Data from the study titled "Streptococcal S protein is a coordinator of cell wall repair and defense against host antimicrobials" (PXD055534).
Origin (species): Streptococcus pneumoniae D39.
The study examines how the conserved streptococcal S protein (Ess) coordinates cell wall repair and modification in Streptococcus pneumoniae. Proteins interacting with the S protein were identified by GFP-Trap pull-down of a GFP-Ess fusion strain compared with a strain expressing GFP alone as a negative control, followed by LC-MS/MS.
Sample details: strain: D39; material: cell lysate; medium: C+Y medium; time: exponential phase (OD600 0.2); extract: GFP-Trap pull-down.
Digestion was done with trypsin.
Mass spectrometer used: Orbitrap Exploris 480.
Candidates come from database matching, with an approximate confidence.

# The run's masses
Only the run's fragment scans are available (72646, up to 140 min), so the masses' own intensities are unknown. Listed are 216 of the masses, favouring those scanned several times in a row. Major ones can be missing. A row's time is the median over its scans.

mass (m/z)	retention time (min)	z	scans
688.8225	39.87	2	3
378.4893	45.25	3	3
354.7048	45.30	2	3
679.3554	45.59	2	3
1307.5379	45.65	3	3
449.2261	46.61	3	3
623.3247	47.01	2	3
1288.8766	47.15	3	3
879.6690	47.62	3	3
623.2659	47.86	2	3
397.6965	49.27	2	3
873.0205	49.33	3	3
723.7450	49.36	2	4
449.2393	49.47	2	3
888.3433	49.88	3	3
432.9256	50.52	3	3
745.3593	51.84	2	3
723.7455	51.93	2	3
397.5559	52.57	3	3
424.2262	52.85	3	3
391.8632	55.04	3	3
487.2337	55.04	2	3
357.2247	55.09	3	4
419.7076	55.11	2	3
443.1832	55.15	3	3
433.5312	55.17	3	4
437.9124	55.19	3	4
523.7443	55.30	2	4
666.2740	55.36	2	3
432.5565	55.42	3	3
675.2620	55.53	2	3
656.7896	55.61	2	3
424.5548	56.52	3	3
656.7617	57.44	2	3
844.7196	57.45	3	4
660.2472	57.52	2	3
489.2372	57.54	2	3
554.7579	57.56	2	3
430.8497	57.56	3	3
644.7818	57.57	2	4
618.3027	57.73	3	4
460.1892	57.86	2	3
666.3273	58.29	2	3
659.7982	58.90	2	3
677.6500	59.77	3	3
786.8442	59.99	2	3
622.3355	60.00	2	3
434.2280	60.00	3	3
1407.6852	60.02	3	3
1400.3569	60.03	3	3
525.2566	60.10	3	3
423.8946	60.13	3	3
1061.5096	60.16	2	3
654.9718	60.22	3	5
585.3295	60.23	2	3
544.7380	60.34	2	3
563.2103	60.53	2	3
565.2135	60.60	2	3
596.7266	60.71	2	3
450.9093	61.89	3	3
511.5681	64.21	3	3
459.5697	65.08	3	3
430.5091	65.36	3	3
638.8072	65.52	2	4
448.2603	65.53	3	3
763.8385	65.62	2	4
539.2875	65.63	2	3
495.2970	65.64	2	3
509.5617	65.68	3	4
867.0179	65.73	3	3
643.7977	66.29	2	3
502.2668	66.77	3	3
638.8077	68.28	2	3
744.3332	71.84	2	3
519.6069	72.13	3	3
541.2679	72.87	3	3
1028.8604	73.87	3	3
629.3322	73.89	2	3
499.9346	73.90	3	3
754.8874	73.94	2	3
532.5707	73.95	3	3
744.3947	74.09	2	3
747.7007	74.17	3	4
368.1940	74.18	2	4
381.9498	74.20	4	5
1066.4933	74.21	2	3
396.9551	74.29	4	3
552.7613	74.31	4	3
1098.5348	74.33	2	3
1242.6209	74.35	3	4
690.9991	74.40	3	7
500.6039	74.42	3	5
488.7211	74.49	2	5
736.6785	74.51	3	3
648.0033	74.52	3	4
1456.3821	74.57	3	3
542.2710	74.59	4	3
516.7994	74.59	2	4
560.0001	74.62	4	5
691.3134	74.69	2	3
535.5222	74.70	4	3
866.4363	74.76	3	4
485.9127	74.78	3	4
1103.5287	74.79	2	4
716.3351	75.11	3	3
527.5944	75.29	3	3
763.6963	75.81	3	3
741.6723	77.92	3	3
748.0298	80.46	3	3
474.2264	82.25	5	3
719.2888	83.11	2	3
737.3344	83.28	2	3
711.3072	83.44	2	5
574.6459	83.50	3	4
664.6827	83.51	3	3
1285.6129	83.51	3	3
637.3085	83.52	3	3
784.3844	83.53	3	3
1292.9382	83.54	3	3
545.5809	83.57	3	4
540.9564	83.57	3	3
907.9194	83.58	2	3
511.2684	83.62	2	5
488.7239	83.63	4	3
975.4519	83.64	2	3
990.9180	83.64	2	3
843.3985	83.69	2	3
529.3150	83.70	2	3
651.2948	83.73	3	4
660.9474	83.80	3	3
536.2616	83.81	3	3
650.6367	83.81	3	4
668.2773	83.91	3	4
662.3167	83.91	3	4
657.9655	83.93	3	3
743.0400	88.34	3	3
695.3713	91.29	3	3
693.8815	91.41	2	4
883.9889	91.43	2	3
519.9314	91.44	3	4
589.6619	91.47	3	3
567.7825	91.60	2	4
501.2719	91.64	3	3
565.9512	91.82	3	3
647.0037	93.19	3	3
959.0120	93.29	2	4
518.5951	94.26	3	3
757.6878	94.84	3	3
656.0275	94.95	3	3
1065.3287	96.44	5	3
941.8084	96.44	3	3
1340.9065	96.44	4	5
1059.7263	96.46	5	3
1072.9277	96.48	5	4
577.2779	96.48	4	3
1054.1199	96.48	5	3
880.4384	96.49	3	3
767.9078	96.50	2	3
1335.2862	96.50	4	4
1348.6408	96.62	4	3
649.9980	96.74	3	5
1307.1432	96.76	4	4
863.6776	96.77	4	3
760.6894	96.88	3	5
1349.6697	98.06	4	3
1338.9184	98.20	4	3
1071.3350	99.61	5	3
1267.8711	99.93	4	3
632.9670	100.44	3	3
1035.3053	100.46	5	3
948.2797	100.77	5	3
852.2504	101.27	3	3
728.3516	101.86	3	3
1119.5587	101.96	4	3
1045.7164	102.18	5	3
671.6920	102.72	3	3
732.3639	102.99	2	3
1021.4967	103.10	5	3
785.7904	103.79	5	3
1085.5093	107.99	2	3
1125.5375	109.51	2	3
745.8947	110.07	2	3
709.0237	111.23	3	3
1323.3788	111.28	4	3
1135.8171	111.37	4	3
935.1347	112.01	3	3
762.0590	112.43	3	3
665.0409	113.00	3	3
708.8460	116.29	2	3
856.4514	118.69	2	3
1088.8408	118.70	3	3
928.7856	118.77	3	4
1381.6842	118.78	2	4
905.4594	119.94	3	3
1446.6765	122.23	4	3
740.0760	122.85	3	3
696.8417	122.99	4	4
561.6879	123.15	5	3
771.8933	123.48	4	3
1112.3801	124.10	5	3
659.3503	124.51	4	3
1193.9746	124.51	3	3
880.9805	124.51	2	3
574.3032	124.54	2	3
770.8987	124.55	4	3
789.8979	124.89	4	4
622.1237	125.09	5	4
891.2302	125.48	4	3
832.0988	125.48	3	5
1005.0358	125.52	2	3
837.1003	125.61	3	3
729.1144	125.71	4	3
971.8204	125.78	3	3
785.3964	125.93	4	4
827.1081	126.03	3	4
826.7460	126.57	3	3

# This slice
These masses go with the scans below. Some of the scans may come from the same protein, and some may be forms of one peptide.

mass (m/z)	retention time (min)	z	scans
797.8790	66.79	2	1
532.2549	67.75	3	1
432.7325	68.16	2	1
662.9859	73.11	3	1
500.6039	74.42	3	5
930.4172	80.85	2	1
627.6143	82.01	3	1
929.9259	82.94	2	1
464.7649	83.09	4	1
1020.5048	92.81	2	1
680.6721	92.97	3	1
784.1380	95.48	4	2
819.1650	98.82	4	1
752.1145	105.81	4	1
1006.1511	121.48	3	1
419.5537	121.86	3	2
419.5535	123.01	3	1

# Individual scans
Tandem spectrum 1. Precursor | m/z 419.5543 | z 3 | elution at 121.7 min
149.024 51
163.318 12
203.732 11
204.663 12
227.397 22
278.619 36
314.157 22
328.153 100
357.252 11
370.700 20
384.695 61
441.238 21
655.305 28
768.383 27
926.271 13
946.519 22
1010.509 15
Best candidate: [Gln->pyro-Glu]-QLVESDINSLR
Estimated confidence: 60%
Could also be: none close
Identified fragments:
149.024 51 ?
163.318 12 ?
203.732 11 ?
204.663 12 ?
227.397 22 ?
278.619 36 ?
314.157 22 ?
328.153 100 ?
357.252 11 ?
370.700 20 ?
384.695 61 ?
441.238 21 ?
655.305 28 b6
768.383 27 b7
926.271 13 ?
946.519 22 ?
1010.509 15 ?

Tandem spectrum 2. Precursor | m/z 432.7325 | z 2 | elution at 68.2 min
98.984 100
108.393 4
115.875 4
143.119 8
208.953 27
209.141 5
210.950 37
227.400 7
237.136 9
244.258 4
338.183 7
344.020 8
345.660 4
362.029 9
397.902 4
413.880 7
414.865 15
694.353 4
Best candidate: GLQLDYR
Estimated confidence: 25%
Could also be: GIQLDYR, 25%
Leucine and isoleucine cannot be told apart here.
Protein: DNA-entry nuclease (endA, P0A3S3), if the peptide is right
Identified fragments (top candidate):
98.984 100 ?
108.393 4 ?
115.875 4 ?
143.119 8 a2
208.953 27 ?
209.141 5 ?
210.950 37 ?
227.400 7 ?
237.136 9 ?
244.258 4 ?
338.183 7 y2
344.020 8 ?
345.660 4 ?
362.029 9 ?
397.902 4 ?
413.880 7 ?
414.865 15 ?
694.353 4 y5

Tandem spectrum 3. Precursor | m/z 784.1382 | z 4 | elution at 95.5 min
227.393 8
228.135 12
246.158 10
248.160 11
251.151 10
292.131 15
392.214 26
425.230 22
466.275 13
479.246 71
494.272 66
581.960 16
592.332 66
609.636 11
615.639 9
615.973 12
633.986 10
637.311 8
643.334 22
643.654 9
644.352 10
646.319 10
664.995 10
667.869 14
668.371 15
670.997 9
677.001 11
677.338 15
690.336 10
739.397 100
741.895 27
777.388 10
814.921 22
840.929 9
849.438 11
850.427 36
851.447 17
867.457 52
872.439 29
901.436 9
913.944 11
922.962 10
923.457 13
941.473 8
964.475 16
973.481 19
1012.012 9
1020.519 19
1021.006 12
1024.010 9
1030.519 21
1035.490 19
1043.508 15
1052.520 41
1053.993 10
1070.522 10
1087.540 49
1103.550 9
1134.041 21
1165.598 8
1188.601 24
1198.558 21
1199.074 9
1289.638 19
Best candidate: KDIHPEYRPVVFM[Oxidation]DTTTGYQFLSGSTK
Estimated confidence: 99%
Could also be: none close
Protein: Large ribosomal subunit protein bL31B (rpmE2, Q04K26)
Identified fragments:
227.393 8 ?
228.135 12 ?
246.158 10 ?
248.160 11 y2
251.151 10 internal-IH
292.131 15 internal-YQ
392.214 26 y4
425.230 22 y8-H2O++
466.275 13 a4
479.246 71 y5
494.272 66 b4
581.960 16 b14+++
592.332 66 y6
609.636 11 ?
615.639 9 b15+++
615.973 12 b15+++ iso1
633.986 10 ?
637.311 8 ?
643.334 22 ?
643.654 9 ?
644.352 10 ?
646.319 10 ?
664.995 10 ?
667.869 14 b11++
668.371 15 b11++ iso1
670.997 9 ?
677.001 11 ?
677.338 15 ?
690.336 10 ?
739.397 100 y7
741.895 27 ?
777.388 10 ?
814.921 22 b13++
840.929 9 ?
849.438 11 y8-H2O
850.427 36 y8-NH3
851.447 17 ?
867.457 52 y8
872.439 29 b14++
901.436 9 ?
913.944 11 b15-H2O++
922.962 10 b15++
923.457 13 b15++ iso1
941.473 8 ?
964.475 16 b16-H2O++
973.481 19 b16++
1012.012 9 ?
1020.519 19 ?
1021.006 12 ?
1024.010 9 b17++
1030.519 21 y9
1035.490 19 ?
1043.508 15 b18-H2O++
1052.520 41 b18++
1053.993 10 ?
1070.522 10 y10-NH3
1087.540 49 y10
1103.550 9 ?
1134.041 21 b19++
1165.598 8 ?
1188.601 24 y11
1198.558 21 ?
1199.074 9 y21-NH3++
1289.638 19 y12

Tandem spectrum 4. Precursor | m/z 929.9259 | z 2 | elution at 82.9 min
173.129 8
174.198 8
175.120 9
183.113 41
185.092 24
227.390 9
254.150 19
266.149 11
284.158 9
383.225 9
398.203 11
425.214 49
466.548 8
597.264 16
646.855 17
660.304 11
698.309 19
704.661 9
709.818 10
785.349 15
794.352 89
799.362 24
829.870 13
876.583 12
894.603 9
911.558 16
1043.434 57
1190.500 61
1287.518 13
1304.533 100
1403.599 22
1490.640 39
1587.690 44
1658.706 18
Best candidate: VTAPSVNFDETTGDYSR
Estimated confidence: 99%
Could also be: none close
Protein: Large ribosomal subunit protein bL32 (rpmF, Q04I37)
Identified fragments:
173.129 8 a2
174.198 8 ?
175.120 9 y1
183.113 41 b2-H2O
185.092 24 internal-PS
227.390 9 ?
254.150 19 b3-H2O
266.149 11 internal-PSV-H2O
284.158 9 internal-PSV
383.225 9 ?
398.203 11 internal-PSVN
425.214 49 y3
466.548 8 ?
597.264 16 y5
646.855 17 ?
660.304 11 internal-PSVNFD
698.309 19 y6
704.661 9 ?
709.818 10 ?
785.349 15 y14-H2O++
794.352 89 y14++
799.362 24 y7
829.870 13 y15++
876.583 12 ?
894.603 9 ?
911.558 16 ?
1043.434 57 y9
1190.500 61 y10
1287.518 13 y11-NH3
1304.533 100 y11
1403.599 22 y12
1490.640 39 y13
1587.690 44 y14
1658.706 18 y15

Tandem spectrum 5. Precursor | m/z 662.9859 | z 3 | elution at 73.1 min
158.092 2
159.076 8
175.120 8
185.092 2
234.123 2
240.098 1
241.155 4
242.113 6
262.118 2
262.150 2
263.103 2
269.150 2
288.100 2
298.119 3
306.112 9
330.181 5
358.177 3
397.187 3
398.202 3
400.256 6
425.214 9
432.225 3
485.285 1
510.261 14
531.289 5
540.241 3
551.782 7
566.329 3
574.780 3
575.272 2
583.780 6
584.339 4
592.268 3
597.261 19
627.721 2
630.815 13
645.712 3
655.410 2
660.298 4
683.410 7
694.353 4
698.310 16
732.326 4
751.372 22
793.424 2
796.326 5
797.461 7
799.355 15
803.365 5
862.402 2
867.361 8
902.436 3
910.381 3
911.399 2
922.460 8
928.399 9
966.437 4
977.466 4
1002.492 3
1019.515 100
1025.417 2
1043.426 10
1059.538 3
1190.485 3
Compared with scan 4, this peptide measures about 128.10 Da heavier. Shared peaks include scan 4's y1, y3, y5, y6, y7, y9 and y10.
Best candidate: KVTAPSVNFDETTGDYSR
Estimated confidence: 99%
Could also be: none close
Protein: Large ribosomal subunit protein bL32 (rpmF, Q04I37)
Identified fragments:
158.092 2 y1-NH3
159.076 8 ?
175.120 8 y1
185.092 2 ?
234.123 2 ?
240.098 1 ?
241.155 4 ?
242.113 6 ?
262.118 2 ?
262.150 2 y2
263.103 2 ?
269.150 2 ?
288.100 2 ?
298.119 3 ?
306.112 9 ?
330.181 5 ?
358.177 3 ?
397.187 3 ?
398.202 3 internal-PSVN
400.256 6 b4
425.214 9 y3
432.225 3 ?
485.285 1 ?
510.261 14 ?
531.289 5 ?
540.241 3 y4
551.782 7 ?
566.329 3 b6-H2O
574.780 3 ?
575.272 2 ?
583.780 6 ?
584.339 4 b6
592.268 3 ?
597.261 19 y5
627.721 2 ?
630.815 13 ?
645.712 3 ?
655.410 2 a7
660.298 4 internal-PSVNFD
683.410 7 b7
694.353 4 ?
698.310 16 y6
732.326 4 ?
751.372 22 ?
793.424 2 ?
796.326 5 ?
797.461 7 ?
799.355 15 y7
803.365 5 ?
862.402 2 ?
867.361 8 ?
902.436 3 ?
910.381 3 y8-H2O
911.399 2 ?
922.460 8 ?
928.399 9 y8
966.437 4 ?
977.466 4 ?
1002.492 3 ?
1019.515 100 ?
1025.417 2 y9-H2O
1043.426 10 y9
1059.538 3 b10
1190.485 3 y10

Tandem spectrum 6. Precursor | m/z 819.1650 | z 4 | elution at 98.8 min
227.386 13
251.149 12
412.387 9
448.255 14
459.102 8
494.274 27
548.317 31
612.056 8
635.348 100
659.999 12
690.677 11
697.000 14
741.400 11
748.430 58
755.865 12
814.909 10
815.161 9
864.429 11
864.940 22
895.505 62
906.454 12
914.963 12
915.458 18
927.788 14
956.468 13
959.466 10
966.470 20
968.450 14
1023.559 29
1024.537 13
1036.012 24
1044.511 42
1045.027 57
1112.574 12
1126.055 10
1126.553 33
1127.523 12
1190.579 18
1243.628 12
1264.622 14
Best candidate: KDIHPEYRPVVFMDTTTGYQFLSGSTKR
Estimated confidence: 90%
Could also be: none close
Protein: Large ribosomal subunit protein bL31B (rpmE2, Q04K26)
Identified fragments:
227.386 13 ?
251.149 12 internal-IH
412.387 9 ?
448.255 14 y8++
459.102 8 ?
494.274 27 b4
548.317 31 y5
612.056 8 ?
635.348 100 y6
659.999 12 ?
690.677 11 ?
697.000 14 ?
741.400 11 b12++
748.430 58 y7
755.865 12 ?
814.909 10 precursor-NH3++++
815.161 9 precursor-NH3++++ iso1
864.429 11 b14++
864.940 22 ?
895.505 62 y8
906.454 12 b15-NH3++
914.963 12 b15++
915.458 18 b15++ iso1
927.788 14 ?
956.468 13 b16-H2O++
959.466 10 ?
966.470 20 ?
968.450 14 ?
1023.559 29 y9
1024.537 13 ?
1036.012 24 b18-NH3++
1044.511 42 b18++
1045.027 57 ?
1112.574 12 ?
1126.055 10 b19++
1126.553 33 ?
1127.523 12 ?
1190.579 18 ?
1243.628 12 y11
1264.622 14 ?

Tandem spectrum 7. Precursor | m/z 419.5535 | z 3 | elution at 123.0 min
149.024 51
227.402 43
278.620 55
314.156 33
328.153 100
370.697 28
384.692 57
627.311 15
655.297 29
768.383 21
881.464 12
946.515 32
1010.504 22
Best candidate: [Gln->pyro-Glu]-QLVESDINSLR
Estimated confidence: 60%
Could also be: none close
Identified fragments:
149.024 51 ?
227.402 43 ?
278.620 55 ?
314.156 33 ?
328.153 100 ?
370.697 28 ?
384.692 57 ?
627.311 15 ?
655.297 29 b6
768.383 21 b7
881.464 12 ?
946.515 32 ?
1010.504 22 ?

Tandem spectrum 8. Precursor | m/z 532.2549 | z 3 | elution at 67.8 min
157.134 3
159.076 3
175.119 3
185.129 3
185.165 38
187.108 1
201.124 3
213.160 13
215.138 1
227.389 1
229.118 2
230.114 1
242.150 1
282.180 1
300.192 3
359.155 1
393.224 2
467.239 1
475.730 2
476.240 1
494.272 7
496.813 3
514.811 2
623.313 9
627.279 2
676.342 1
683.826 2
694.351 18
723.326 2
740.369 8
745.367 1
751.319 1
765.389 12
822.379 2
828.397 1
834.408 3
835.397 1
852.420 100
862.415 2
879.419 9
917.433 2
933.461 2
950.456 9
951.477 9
Best candidate: VEISSDSHPFYTGR
Estimated confidence: 90%
Could also be: none close
Protein: Large ribosomal subunit protein bL31B (rpmE2, Q04K26)
Identified fragments:
157.134 3 ?
159.076 3 ?
175.119 3 y1
185.129 3 ?
185.165 38 ?
187.108 1 ?
201.124 3 a2
213.160 13 ?
215.138 1 ?
227.389 1 ?
229.118 2 b2
230.114 1 ?
242.150 1 ?
282.180 1 ?
300.192 3 ?
359.155 1 ?
393.224 2 ?
467.239 1 ?
475.730 2 ?
476.240 1 ?
494.272 7 ?
496.813 3 ?
514.811 2 ?
623.313 9 ?
627.279 2 y11++
676.342 1 ?
683.826 2 y12++
694.351 18 ?
723.326 2 ?
740.369 8 y6
745.367 1 ?
751.319 1 ?
765.389 12 ?
822.379 2 ?
828.397 1 ?
834.408 3 ?
835.397 1 ?
852.420 100 ?
862.415 2 ?
879.419 9 ?
917.433 2 ?
933.461 2 ?
950.456 9 ?
951.477 9 ?

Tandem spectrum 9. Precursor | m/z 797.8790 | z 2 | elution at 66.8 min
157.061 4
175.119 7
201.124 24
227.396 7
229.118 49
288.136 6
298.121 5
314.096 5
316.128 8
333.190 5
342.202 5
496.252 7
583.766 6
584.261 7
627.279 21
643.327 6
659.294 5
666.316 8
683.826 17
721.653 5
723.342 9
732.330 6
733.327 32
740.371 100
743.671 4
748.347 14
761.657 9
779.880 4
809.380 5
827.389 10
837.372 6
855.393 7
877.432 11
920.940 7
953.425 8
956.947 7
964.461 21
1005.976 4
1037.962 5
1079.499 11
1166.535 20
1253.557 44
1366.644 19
Same neutral mass as scan 8, in a different charge state. Recurring here: scan 8's b2, y1, y6, y11++ and y12++.
Best candidate: VEISSDSHPFYTGR
Estimated confidence: 99%
Could also be: none close
Protein: Large ribosomal subunit protein bL31B (rpmE2, Q04K26)
Identified fragments:
157.061 4 ?
175.119 7 y1
201.124 24 a2
227.396 7 ?
229.118 49 b2
288.136 6 ?
298.121 5 ?
314.096 5 ?
316.128 8 ?
333.190 5 y3
342.202 5 b3
496.252 7 y4
583.766 6 y10++
584.261 7 ?
627.279 21 y11++
643.327 6 y5
659.294 5 ?
666.316 8 ?
683.826 17 y12++
721.653 5 ?
723.342 9 y6-NH3
732.330 6 ?
733.327 32 ?
740.371 100 y6
743.671 4 ?
748.347 14 y13++
761.657 9 ?
779.880 4 ?
809.380 5 ?
827.389 10 a8
837.372 6 b8-H2O
855.393 7 b8
877.432 11 y7
920.940 7 ?
953.425 8 ?
956.947 7 ?
964.461 21 y8
1005.976 4 ?
1037.962 5 ?
1079.499 11 y9
1166.535 20 y10
1253.557 44 y11
1366.644 19 y12

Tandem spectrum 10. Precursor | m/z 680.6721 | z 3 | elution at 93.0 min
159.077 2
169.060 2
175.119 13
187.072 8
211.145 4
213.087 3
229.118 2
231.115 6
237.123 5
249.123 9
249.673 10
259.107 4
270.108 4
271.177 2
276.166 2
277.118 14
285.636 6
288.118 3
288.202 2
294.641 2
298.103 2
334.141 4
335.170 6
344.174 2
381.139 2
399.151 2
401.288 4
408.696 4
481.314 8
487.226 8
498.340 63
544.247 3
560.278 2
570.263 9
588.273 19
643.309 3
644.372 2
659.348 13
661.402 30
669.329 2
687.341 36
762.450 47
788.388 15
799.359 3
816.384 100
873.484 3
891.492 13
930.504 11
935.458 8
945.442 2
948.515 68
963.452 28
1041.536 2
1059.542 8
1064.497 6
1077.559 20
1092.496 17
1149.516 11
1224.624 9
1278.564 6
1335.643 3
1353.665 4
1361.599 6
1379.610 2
Best candidate: RSNETVEFEGETYPLIR
Estimated confidence: 99%
Could also be: none close
Protein: Large ribosomal subunit protein bL31B (rpmE2, Q04K26)
Identified fragments:
159.077 2 internal-EG-CO
169.060 2 internal-EG-H2O
175.119 13 y1
187.072 8 internal-EG
211.145 4 internal-PL
213.087 3 ?
229.118 2 internal-VE
231.115 6 ?
237.123 5 ?
249.123 9 internal-EF-CO
249.673 10 y4++
259.107 4 internal-EF-H2O
270.108 4 internal-GET-H2O
271.177 2 y2-NH3
276.166 2 ?
277.118 14 internal-EF
285.636 6 b5-H2O++
288.118 3 internal-GET
288.202 2 y2
294.641 2 b5++
298.103 2 ?
334.141 4 internal-FEG
335.170 6 b6-H2O++
344.174 2 b6++
381.139 2 ?
399.151 2 ?
401.288 4 y3
408.696 4 b7++
481.314 8 y4-NH3
487.226 8 b4
498.340 63 y4
544.247 3 ?
560.278 2 a5
570.263 9 b5-H2O
588.273 19 b5
643.309 3 ?
644.372 2 y5-NH3
659.348 13 a6
661.402 30 y5
669.329 2 b6-H2O
687.341 36 b6
762.450 47 y6
788.388 15 a7
799.359 3 b7-NH3
816.384 100 b7
873.484 3 y7-H2O
891.492 13 y7
930.504 11 y8-H2O
935.458 8 a8
945.442 2 b8-H2O
948.515 68 y8
963.452 28 b8
1041.536 2 ?
1059.542 8 y9-H2O
1064.497 6 a9
1077.559 20 y9
1092.496 17 b9
1149.516 11 b10
1224.624 9 y10
1278.564 6 b11
1335.643 3 ?
1353.665 4 y11
1361.599 6 b12-H2O
1379.610 2 b12

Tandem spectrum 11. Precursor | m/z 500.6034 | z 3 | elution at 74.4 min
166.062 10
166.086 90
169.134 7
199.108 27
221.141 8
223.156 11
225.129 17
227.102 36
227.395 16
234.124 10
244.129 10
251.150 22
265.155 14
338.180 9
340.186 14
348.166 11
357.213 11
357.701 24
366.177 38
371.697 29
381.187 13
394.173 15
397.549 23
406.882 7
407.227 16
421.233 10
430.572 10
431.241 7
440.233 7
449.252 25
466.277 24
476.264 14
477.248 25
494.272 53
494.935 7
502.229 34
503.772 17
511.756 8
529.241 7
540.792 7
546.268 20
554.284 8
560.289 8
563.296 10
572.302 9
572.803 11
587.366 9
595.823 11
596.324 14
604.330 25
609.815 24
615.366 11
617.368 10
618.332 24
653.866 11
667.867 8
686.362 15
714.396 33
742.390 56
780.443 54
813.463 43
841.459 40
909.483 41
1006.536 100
Best candidate: KDIHPEYRPVVF
Estimated confidence: 99%
Could also be: none close
Protein: Large ribosomal subunit protein bL31B (rpmE2, Q04K26)
Identified fragments:
166.062 10 ?
166.086 90 y1
169.134 7 ?
199.108 27 ?
221.141 8 ?
223.156 11 internal-IH-CO
225.129 17 ?
227.102 36 b2-NH3
227.395 16 ?
234.124 10 ?
244.129 10 b2
251.150 22 internal-IH
265.155 14 y2
338.180 9 ?
340.186 14 b3-NH3
348.166 11 ?
357.213 11 b3
357.701 24 ?
366.177 38 internal-DIH
371.697 29 ?
381.187 13 ?
394.173 15 ?
397.549 23 ?
406.882 7 ?
407.227 16 ?
421.233 10 ?
430.572 10 ?
431.241 7 ?
440.233 7 ?
449.252 25 ?
466.277 24 a4
476.264 14 b4-H2O
477.248 25 b4-NH3
494.272 53 b4
494.935 7 precursor-NH3+++
502.229 34 ?
503.772 17 y8++
511.756 8 b8-NH3++
529.241 7 ?
540.792 7 ?
546.268 20 internal-PEYR
554.284 8 ?
560.289 8 ?
563.296 10 y9-H2O++
572.302 9 y9++
572.803 11 y9++ iso1
587.366 9 ?
595.823 11 ?
596.324 14 ?
604.330 25 ?
609.815 24 b10-NH3++
615.366 11 ?
617.368 10 ?
618.332 24 b10++
653.866 11 ?
667.867 8 b11++
686.362 15 y11++
714.396 33 ?
742.390 56 internal-PEYRPV
780.443 54 y6
813.463 43 ?
841.459 40 ?
909.483 41 y7
1006.536 100 y8

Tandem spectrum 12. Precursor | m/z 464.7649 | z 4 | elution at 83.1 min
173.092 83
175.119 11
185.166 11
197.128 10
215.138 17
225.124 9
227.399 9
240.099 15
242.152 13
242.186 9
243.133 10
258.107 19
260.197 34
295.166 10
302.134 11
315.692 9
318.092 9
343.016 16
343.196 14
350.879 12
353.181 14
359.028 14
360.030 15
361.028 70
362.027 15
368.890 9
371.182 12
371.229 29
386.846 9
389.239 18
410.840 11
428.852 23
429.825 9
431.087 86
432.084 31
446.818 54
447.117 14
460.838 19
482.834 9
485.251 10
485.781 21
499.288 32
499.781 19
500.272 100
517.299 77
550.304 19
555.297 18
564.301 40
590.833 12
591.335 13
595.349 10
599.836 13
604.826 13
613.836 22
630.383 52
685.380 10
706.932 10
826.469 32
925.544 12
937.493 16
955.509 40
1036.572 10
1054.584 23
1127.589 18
Best candidate: TAEKKPTELEVLQEIK
Estimated confidence: 99%
Could also be: none close
Protein: Large-conductance mechanosensitive channel (mscL, A0A0H2ZMT3)
Identified fragments:
173.092 83 b2
175.119 11 ?
185.166 11 ?
197.128 10 ?
215.138 17 ?
225.124 9 ?
227.399 9 ?
240.099 15 ?
242.152 13 ?
242.186 9 y2-H2O
243.133 10 ?
258.107 19 ?
260.197 34 y2
295.166 10 ?
302.134 11 b3
315.692 9 y5++
318.092 9 ?
343.016 16 ?
343.196 14 ?
350.879 12 ?
353.181 14 ?
359.028 14 ?
360.030 15 ?
361.028 70 ?
362.027 15 ?
368.890 9 ?
371.182 12 ?
371.229 29 y3-H2O
386.846 9 ?
389.239 18 y3
410.840 11 ?
428.852 23 ?
429.825 9 ?
431.087 86 ?
432.084 31 ?
446.818 54 ?
447.117 14 ?
460.838 19 ?
482.834 9 ?
485.251 10 ?
485.781 21 ?
499.288 32 y4-H2O
499.781 19 b9++
500.272 100 y4-NH3
517.299 77 y4
550.304 19 ?
555.297 18 b10-H2O++
564.301 40 b10++
590.833 12 ?
591.335 13 ?
595.349 10 ?
599.836 13 ?
604.826 13 b11-H2O++
613.836 22 b11++
630.383 52 y5
685.380 10 ?
706.932 10 ?
826.469 32 ?
925.544 12 ?
937.493 16 ?
955.509 40 ?
1036.572 10 ?
1054.584 23 ?
1127.589 18 b10

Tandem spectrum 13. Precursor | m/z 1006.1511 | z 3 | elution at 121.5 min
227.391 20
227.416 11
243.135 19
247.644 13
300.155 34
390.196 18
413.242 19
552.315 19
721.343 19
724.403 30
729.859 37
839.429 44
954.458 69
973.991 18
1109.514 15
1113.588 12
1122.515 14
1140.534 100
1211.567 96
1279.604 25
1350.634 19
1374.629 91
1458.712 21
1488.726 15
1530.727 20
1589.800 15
Best candidate: LADLVKEETNTEDAIYAWDDTATLYR
Estimated confidence: 90%
Could also be: none close
Protein: Competence-induced protein Ccs4 (SPD_0186, A0A0H2ZMA6)
Identified fragments:
227.391 20 ?
227.416 11 ?
243.135 19 ?
247.644 13 ?
300.155 34 b3
390.196 18 ?
413.242 19 b4
552.315 19 y4
721.343 19 b13-NH3++
724.403 30 y6
729.859 37 b13++
839.429 44 y7
954.458 69 y8
973.991 18 ?
1109.514 15 ?
1113.588 12 b10
1122.515 14 y9-H2O
1140.534 100 y9
1211.567 96 y10
1279.604 25 ?
1350.634 19 y23-NH3++
1374.629 91 y11
1458.712 21 b13
1488.726 15 ?
1530.727 20 ?
1589.800 15 ?

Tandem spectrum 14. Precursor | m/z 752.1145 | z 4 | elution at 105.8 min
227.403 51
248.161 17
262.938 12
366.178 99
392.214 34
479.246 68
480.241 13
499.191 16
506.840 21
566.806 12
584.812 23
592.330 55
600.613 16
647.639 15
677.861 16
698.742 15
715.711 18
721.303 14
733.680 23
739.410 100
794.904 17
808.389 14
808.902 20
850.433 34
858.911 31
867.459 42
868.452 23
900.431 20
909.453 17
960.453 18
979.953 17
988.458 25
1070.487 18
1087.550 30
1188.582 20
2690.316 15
Relative to scan 3, the neutral mass is about 128.09 Da lighter. Recurring here: that scan's y2, y4, y5, y6, y7, y8, y10 and y11. Shifted by that mass, divided by the ion's charge: that scan's b4 to 366.178 (b3 here), b14++ to 808.389 (b13++ here), b15++ to 858.911 (b14++ here), b18++ to 988.458 (b17++ here).
Best candidate: DIHPEYRPVVFM[Oxidation]DTTTGYQFLSGSTK
Estimated confidence: 90%
Could also be: none close
Protein: Large ribosomal subunit protein bL31B (rpmE2, Q04K26)
Identified fragments:
227.403 51 ?
248.161 17 y2
262.938 12 ?
366.178 99 b3
392.214 34 y4
479.246 68 y5
480.241 13 ?
499.191 16 ?
506.840 21 ?
566.806 12 ?
584.812 23 ?
592.330 55 y6
600.613 16 ?
647.639 15 ?
677.861 16 ?
698.742 15 ?
715.711 18 ?
721.303 14 ?
733.680 23 ?
739.410 100 y7
794.904 17 ?
808.389 14 b13++
808.902 20 ?
850.433 34 y8-NH3
858.911 31 b14++
867.459 42 y8
868.452 23 ?
900.431 20 b15-H2O++
909.453 17 ?
960.453 18 ?
979.953 17 b17-NH3++
988.458 25 b17++
1070.487 18 ?
1087.550 30 y10
1188.582 20 y11
2690.316 15 ?

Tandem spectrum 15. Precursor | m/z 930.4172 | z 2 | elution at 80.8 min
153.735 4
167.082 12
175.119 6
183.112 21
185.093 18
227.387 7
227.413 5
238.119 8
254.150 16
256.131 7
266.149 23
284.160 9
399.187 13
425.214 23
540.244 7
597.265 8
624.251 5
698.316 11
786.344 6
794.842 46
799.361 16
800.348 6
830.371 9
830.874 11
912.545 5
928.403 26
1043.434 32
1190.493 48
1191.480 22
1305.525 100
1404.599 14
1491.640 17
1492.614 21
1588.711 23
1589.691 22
Against scan 4, the neutral mass is about 0.98 Da heavier. Recurring here: that scan's y1, y3, y5, y6, y7, y9 and y10. Moved by the same mass, divided by the ion's charge: that scan's y11 to 1305.525, y12 to 1404.599, y13 to 1491.640, y14++ to 794.842, y15++ to 830.371.
Best candidate: VTAPSVN[Deamidated]FDETTGDYSR
Estimated confidence: 98%
Could also be: none close
Protein: Large ribosomal subunit protein bL32 (rpmF, Q04I37)
Identified fragments:
153.735 4 ?
167.082 12 internal-PS-H2O
175.119 6 y1
183.112 21 b2-H2O
185.093 18 internal-PS
227.387 7 ?
227.413 5 ?
238.119 8 internal-APS-H2O
254.150 16 b3-H2O
256.131 7 internal-APS
266.149 23 internal-PSV-H2O
284.160 9 internal-PSV
399.187 13 internal-PSVN[Deamidated]
425.214 23 y3
540.244 7 y4
597.265 8 y5
624.251 5 ?
698.316 11 y6
786.344 6 ?
794.842 46 y14++
799.361 16 y7
800.348 6 ?
830.371 9 y15++
830.874 11 y15++ iso1
912.545 5 ?
928.403 26 y8
1043.434 32 y9
1190.493 48 y10
1191.480 22 ?
1305.525 100 y11
1404.599 14 y12
1491.640 17 y13
1492.614 21 ?
1588.711 23 ?
1589.691 22 ?

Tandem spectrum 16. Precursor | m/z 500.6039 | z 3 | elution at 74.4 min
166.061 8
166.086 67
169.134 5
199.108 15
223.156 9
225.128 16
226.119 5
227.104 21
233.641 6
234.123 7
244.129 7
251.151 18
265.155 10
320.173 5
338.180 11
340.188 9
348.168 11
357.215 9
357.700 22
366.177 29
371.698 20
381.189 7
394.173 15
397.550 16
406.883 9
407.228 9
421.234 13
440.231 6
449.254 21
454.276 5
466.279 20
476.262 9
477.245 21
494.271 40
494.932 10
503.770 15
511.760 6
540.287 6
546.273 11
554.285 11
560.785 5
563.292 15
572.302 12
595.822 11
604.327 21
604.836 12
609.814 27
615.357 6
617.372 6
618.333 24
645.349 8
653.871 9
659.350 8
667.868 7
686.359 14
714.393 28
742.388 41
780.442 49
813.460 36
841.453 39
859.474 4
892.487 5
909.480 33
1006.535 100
The same precursor as scan 11 and at about the same time. Recurring here: scan 11's y1, y2, y6, y7, y8, y8++, y9++ and y11++.
Best candidate: KDIHPEYRPVVF
Estimated confidence: 99%
Could also be: none close
Protein: Large ribosomal subunit protein bL31B (rpmE2, Q04K26)
Identified fragments:
166.061 8 ?
166.086 67 y1
169.134 5 ?
199.108 15 ?
223.156 9 internal-IH-CO
225.128 16 ?
226.119 5 b2-H2O
227.104 21 b2-NH3
233.641 6 ?
234.123 7 ?
244.129 7 b2
251.151 18 internal-IH
265.155 10 y2
320.173 5 internal-YR
338.180 11 ?
340.188 9 b3-NH3
348.168 11 ?
357.215 9 b3
357.700 22 ?
366.177 29 internal-DIH
371.698 20 ?
381.189 7 ?
394.173 15 ?
397.550 16 ?
406.883 9 ?
407.228 9 ?
421.234 13 ?
440.231 6 ?
449.254 21 ?
454.276 5 ?
466.279 20 a4
476.262 9 b4-H2O
477.245 21 b4-NH3
494.271 40 b4
494.932 10 precursor-NH3+++
503.770 15 y8++
511.760 6 b8-NH3++
540.287 6 ?
546.273 11 ?
554.285 11 ?
560.785 5 ?
563.292 15 y9-H2O++
572.302 12 y9++
595.822 11 ?
604.327 21 ?
604.836 12 ?
609.814 27 b10-NH3++
615.357 6 ?
617.372 6 y5
618.333 24 b10++
645.349 8 ?
653.871 9 ?
659.350 8 b11-NH3++
667.868 7 b11++
686.359 14 y11++
714.393 28 ?
742.388 41 internal-PEYRPV
780.442 49 y6
813.460 36 ?
841.453 39 ?
859.474 4 ?
892.487 5 ?
909.480 33 y7
1006.535 100 y8

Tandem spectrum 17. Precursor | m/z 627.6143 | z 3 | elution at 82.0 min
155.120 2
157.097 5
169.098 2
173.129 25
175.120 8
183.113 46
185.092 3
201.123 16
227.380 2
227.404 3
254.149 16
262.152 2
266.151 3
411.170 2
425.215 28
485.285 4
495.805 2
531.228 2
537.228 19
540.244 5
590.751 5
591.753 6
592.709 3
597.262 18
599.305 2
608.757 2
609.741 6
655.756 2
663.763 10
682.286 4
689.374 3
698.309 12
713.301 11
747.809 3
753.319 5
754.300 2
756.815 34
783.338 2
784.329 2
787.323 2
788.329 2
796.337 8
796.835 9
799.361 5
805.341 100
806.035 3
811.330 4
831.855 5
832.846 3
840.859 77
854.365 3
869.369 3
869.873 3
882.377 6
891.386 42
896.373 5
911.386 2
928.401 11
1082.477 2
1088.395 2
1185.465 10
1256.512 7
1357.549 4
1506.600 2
Compared with scan 4, the neutral mass is about 21.98 Da heavier. The peaks in common include that scan's y1, y3, y5, y6 and y7. Shifted by that mass, divided by the ion's charge: scan 4's y14++ to 805.341, y15++ to 840.859.
Best candidate: VTAPSVNFDETTGDYSR with a sodium ion in place of a proton (+21.982 Da) (unlocalised)
Estimated confidence: 90%
Could also be: none close
Protein: Large ribosomal subunit protein bL32 (rpmF, Q04I37)
Identified fragments:
155.120 2 ?
157.097 5 internal-PS-CO
169.098 2 internal-AP
173.129 25 a2
175.120 8 y1
183.113 46 b2-H2O
185.092 3 internal-PS
201.123 16 b2
227.380 2 ?
227.404 3 ?
254.149 16 b3-H2O
262.152 2 y2
266.151 3 ?
411.170 2 ?
425.215 28 y3
485.285 4 ?
495.805 2 ?
531.228 2 ?
537.228 19 y14+++
540.244 5 y4
590.751 5 ?
591.753 6 ?
592.709 3 ?
597.262 18 y5
599.305 2 ?
608.757 2 ?
609.741 6 ?
655.756 2 ?
663.763 10 y11++
682.286 4 internal-PSVNFD[Cation:Na]
689.374 3 ?
698.309 12 y6
713.301 11 y12++
747.809 3 y13-H2O++
753.319 5 ?
754.300 2 ?
756.815 34 y13++
783.338 2 ?
784.329 2 ?
787.323 2 ?
788.329 2 ?
796.337 8 y14-H2O++
796.835 9 y14-NH3++
799.361 5 y7
805.341 100 y14++
806.035 3 ?
811.330 4 ?
831.855 5 y15-H2O++
832.846 3 ?
840.859 77 y15++
854.365 3 ?
869.369 3 ?
869.873 3 ?
882.377 6 y16-H2O++
891.386 42 y16++
896.373 5 ?
911.386 2 y8-NH3
928.401 11 y8
1082.477 2 b10
1088.395 2 ?
1185.465 10 ?
1256.512 7 ?
1357.549 4 ?
1506.600 2 ?

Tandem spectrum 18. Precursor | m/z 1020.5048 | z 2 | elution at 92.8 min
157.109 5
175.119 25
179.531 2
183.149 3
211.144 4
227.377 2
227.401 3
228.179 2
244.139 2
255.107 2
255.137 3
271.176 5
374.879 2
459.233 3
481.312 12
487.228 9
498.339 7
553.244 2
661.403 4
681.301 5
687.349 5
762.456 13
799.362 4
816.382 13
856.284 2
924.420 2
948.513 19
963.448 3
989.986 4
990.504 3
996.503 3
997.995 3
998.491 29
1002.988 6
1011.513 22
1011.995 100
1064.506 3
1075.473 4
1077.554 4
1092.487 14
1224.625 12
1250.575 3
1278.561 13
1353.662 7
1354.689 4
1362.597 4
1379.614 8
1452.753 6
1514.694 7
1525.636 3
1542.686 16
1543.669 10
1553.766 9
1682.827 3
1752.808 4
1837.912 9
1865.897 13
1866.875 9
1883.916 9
The same neutral mass as scan 10, at another charge and at about the same time. Shared peaks include scan 10's y1, y4, y5, y6, y8, y9, y10 and y11.
Best candidate: RSNETVEFEGETYPLIR
Estimated confidence: 99%
Could also be: none close
Protein: Large ribosomal subunit protein bL31B (rpmE2, Q04K26)
Identified fragments:
157.109 5 y1-H2O
175.119 25 y1
179.531 2 ?
183.149 3 internal-PL-CO
211.144 4 internal-PL
227.377 2 ?
227.401 3 ?
228.179 2 ?
244.139 2 b2
255.107 2 ?
255.137 3 ?
271.176 5 y2-NH3
374.879 2 ?
459.233 3 a4
481.312 12 y4-NH3
487.228 9 b4
498.339 7 y4
553.244 2 ?
661.403 4 y5
681.301 5 b12-H2O++
687.349 5 b6
762.456 13 y6
799.362 4 b7-NH3
816.382 13 b7
856.284 2 ?
924.420 2 ?
948.513 19 y8
963.448 3 b8
989.986 4 ?
990.504 3 ?
996.503 3 ?
997.995 3 ?
998.491 29 ?
1002.988 6 ?
1011.513 22 precursor-H2O++
1011.995 100 precursor-NH3++
1064.506 3 a9
1075.473 4 b9-NH3
1077.554 4 y9
1092.487 14 b9
1224.625 12 y10
1250.575 3 ?
1278.561 13 b11
1353.662 7 y11
1354.689 4 ?
1362.597 4 b12-NH3
1379.614 8 b12
1452.753 6 y12
1514.694 7 ?
1525.636 3 b13-NH3
1542.686 16 b13
1543.669 10 ?
1553.766 9 y13
1682.827 3 y14
1752.808 4 b15
1837.912 9 ?
1865.897 13 b16
1866.875 9 y16-NH3
1883.916 9 y16

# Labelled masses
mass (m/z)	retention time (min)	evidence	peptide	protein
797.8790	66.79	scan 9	VEISSDSHPFYTGR	rpmE2
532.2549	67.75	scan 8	VEISSDSHPFYTGR	rpmE2
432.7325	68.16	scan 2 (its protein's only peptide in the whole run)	GLQLDYR (only a guess)	endA, if the peptide is right (rests on one peptide)
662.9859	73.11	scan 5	KVTAPSVNFDETTGDYSR	rpmF
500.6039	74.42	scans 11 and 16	KDIHPEYRPVVF	rpmE2
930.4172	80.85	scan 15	VTAPSVN[Deamidated]FDETTGDYSR	rpmF
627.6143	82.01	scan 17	VTAPSVNFDETTGDYSR with a sodium ion in place of a proton (+21.982 Da); the site is not settled	rpmF
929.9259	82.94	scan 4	VTAPSVNFDETTGDYSR	rpmF
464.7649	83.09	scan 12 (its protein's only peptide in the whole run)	TAEKKPTELEVLQEIK	mscL (rests on one peptide)
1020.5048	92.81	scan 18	RSNETVEFEGETYPLIR	rpmE2
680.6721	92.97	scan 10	RSNETVEFEGETYPLIR	rpmE2
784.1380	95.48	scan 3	KDIHPEYRPVVFM[Oxidation]DTTTGYQFLSGSTK	rpmE2
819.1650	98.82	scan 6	KDIHPEYRPVVFMDTTTGYQFLSGSTKR	rpmE2
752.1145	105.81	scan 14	DIHPEYRPVVFM[Oxidation]DTTTGYQFLSGSTK	rpmE2
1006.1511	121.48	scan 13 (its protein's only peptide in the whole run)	LADLVKEETNTEDAIYAWDDTATLYR	Competence-induced protein Ccs4 (A0A0H2ZMA6) (rests on one peptide)
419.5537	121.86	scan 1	[Gln->pyro-Glu]-QLVESDINSLR (uncertain)	-
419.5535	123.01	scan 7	[Gln->pyro-Glu]-QLVESDINSLR (uncertain)	-

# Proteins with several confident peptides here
- Scans 3, 6, 8, 9, 10, 11, 14, 16 and 18: 6 peptides of Large ribosomal subunit protein bL31B (rpmE2, Q04K26). These scans cover residues 3-60 of its 80 residues.
- Scans 4, 5, 15 and 17: 2 peptides of Large ribosomal subunit protein bL32 (rpmF, Q04I37). These scans cover residues 21-38 of its 60 residues.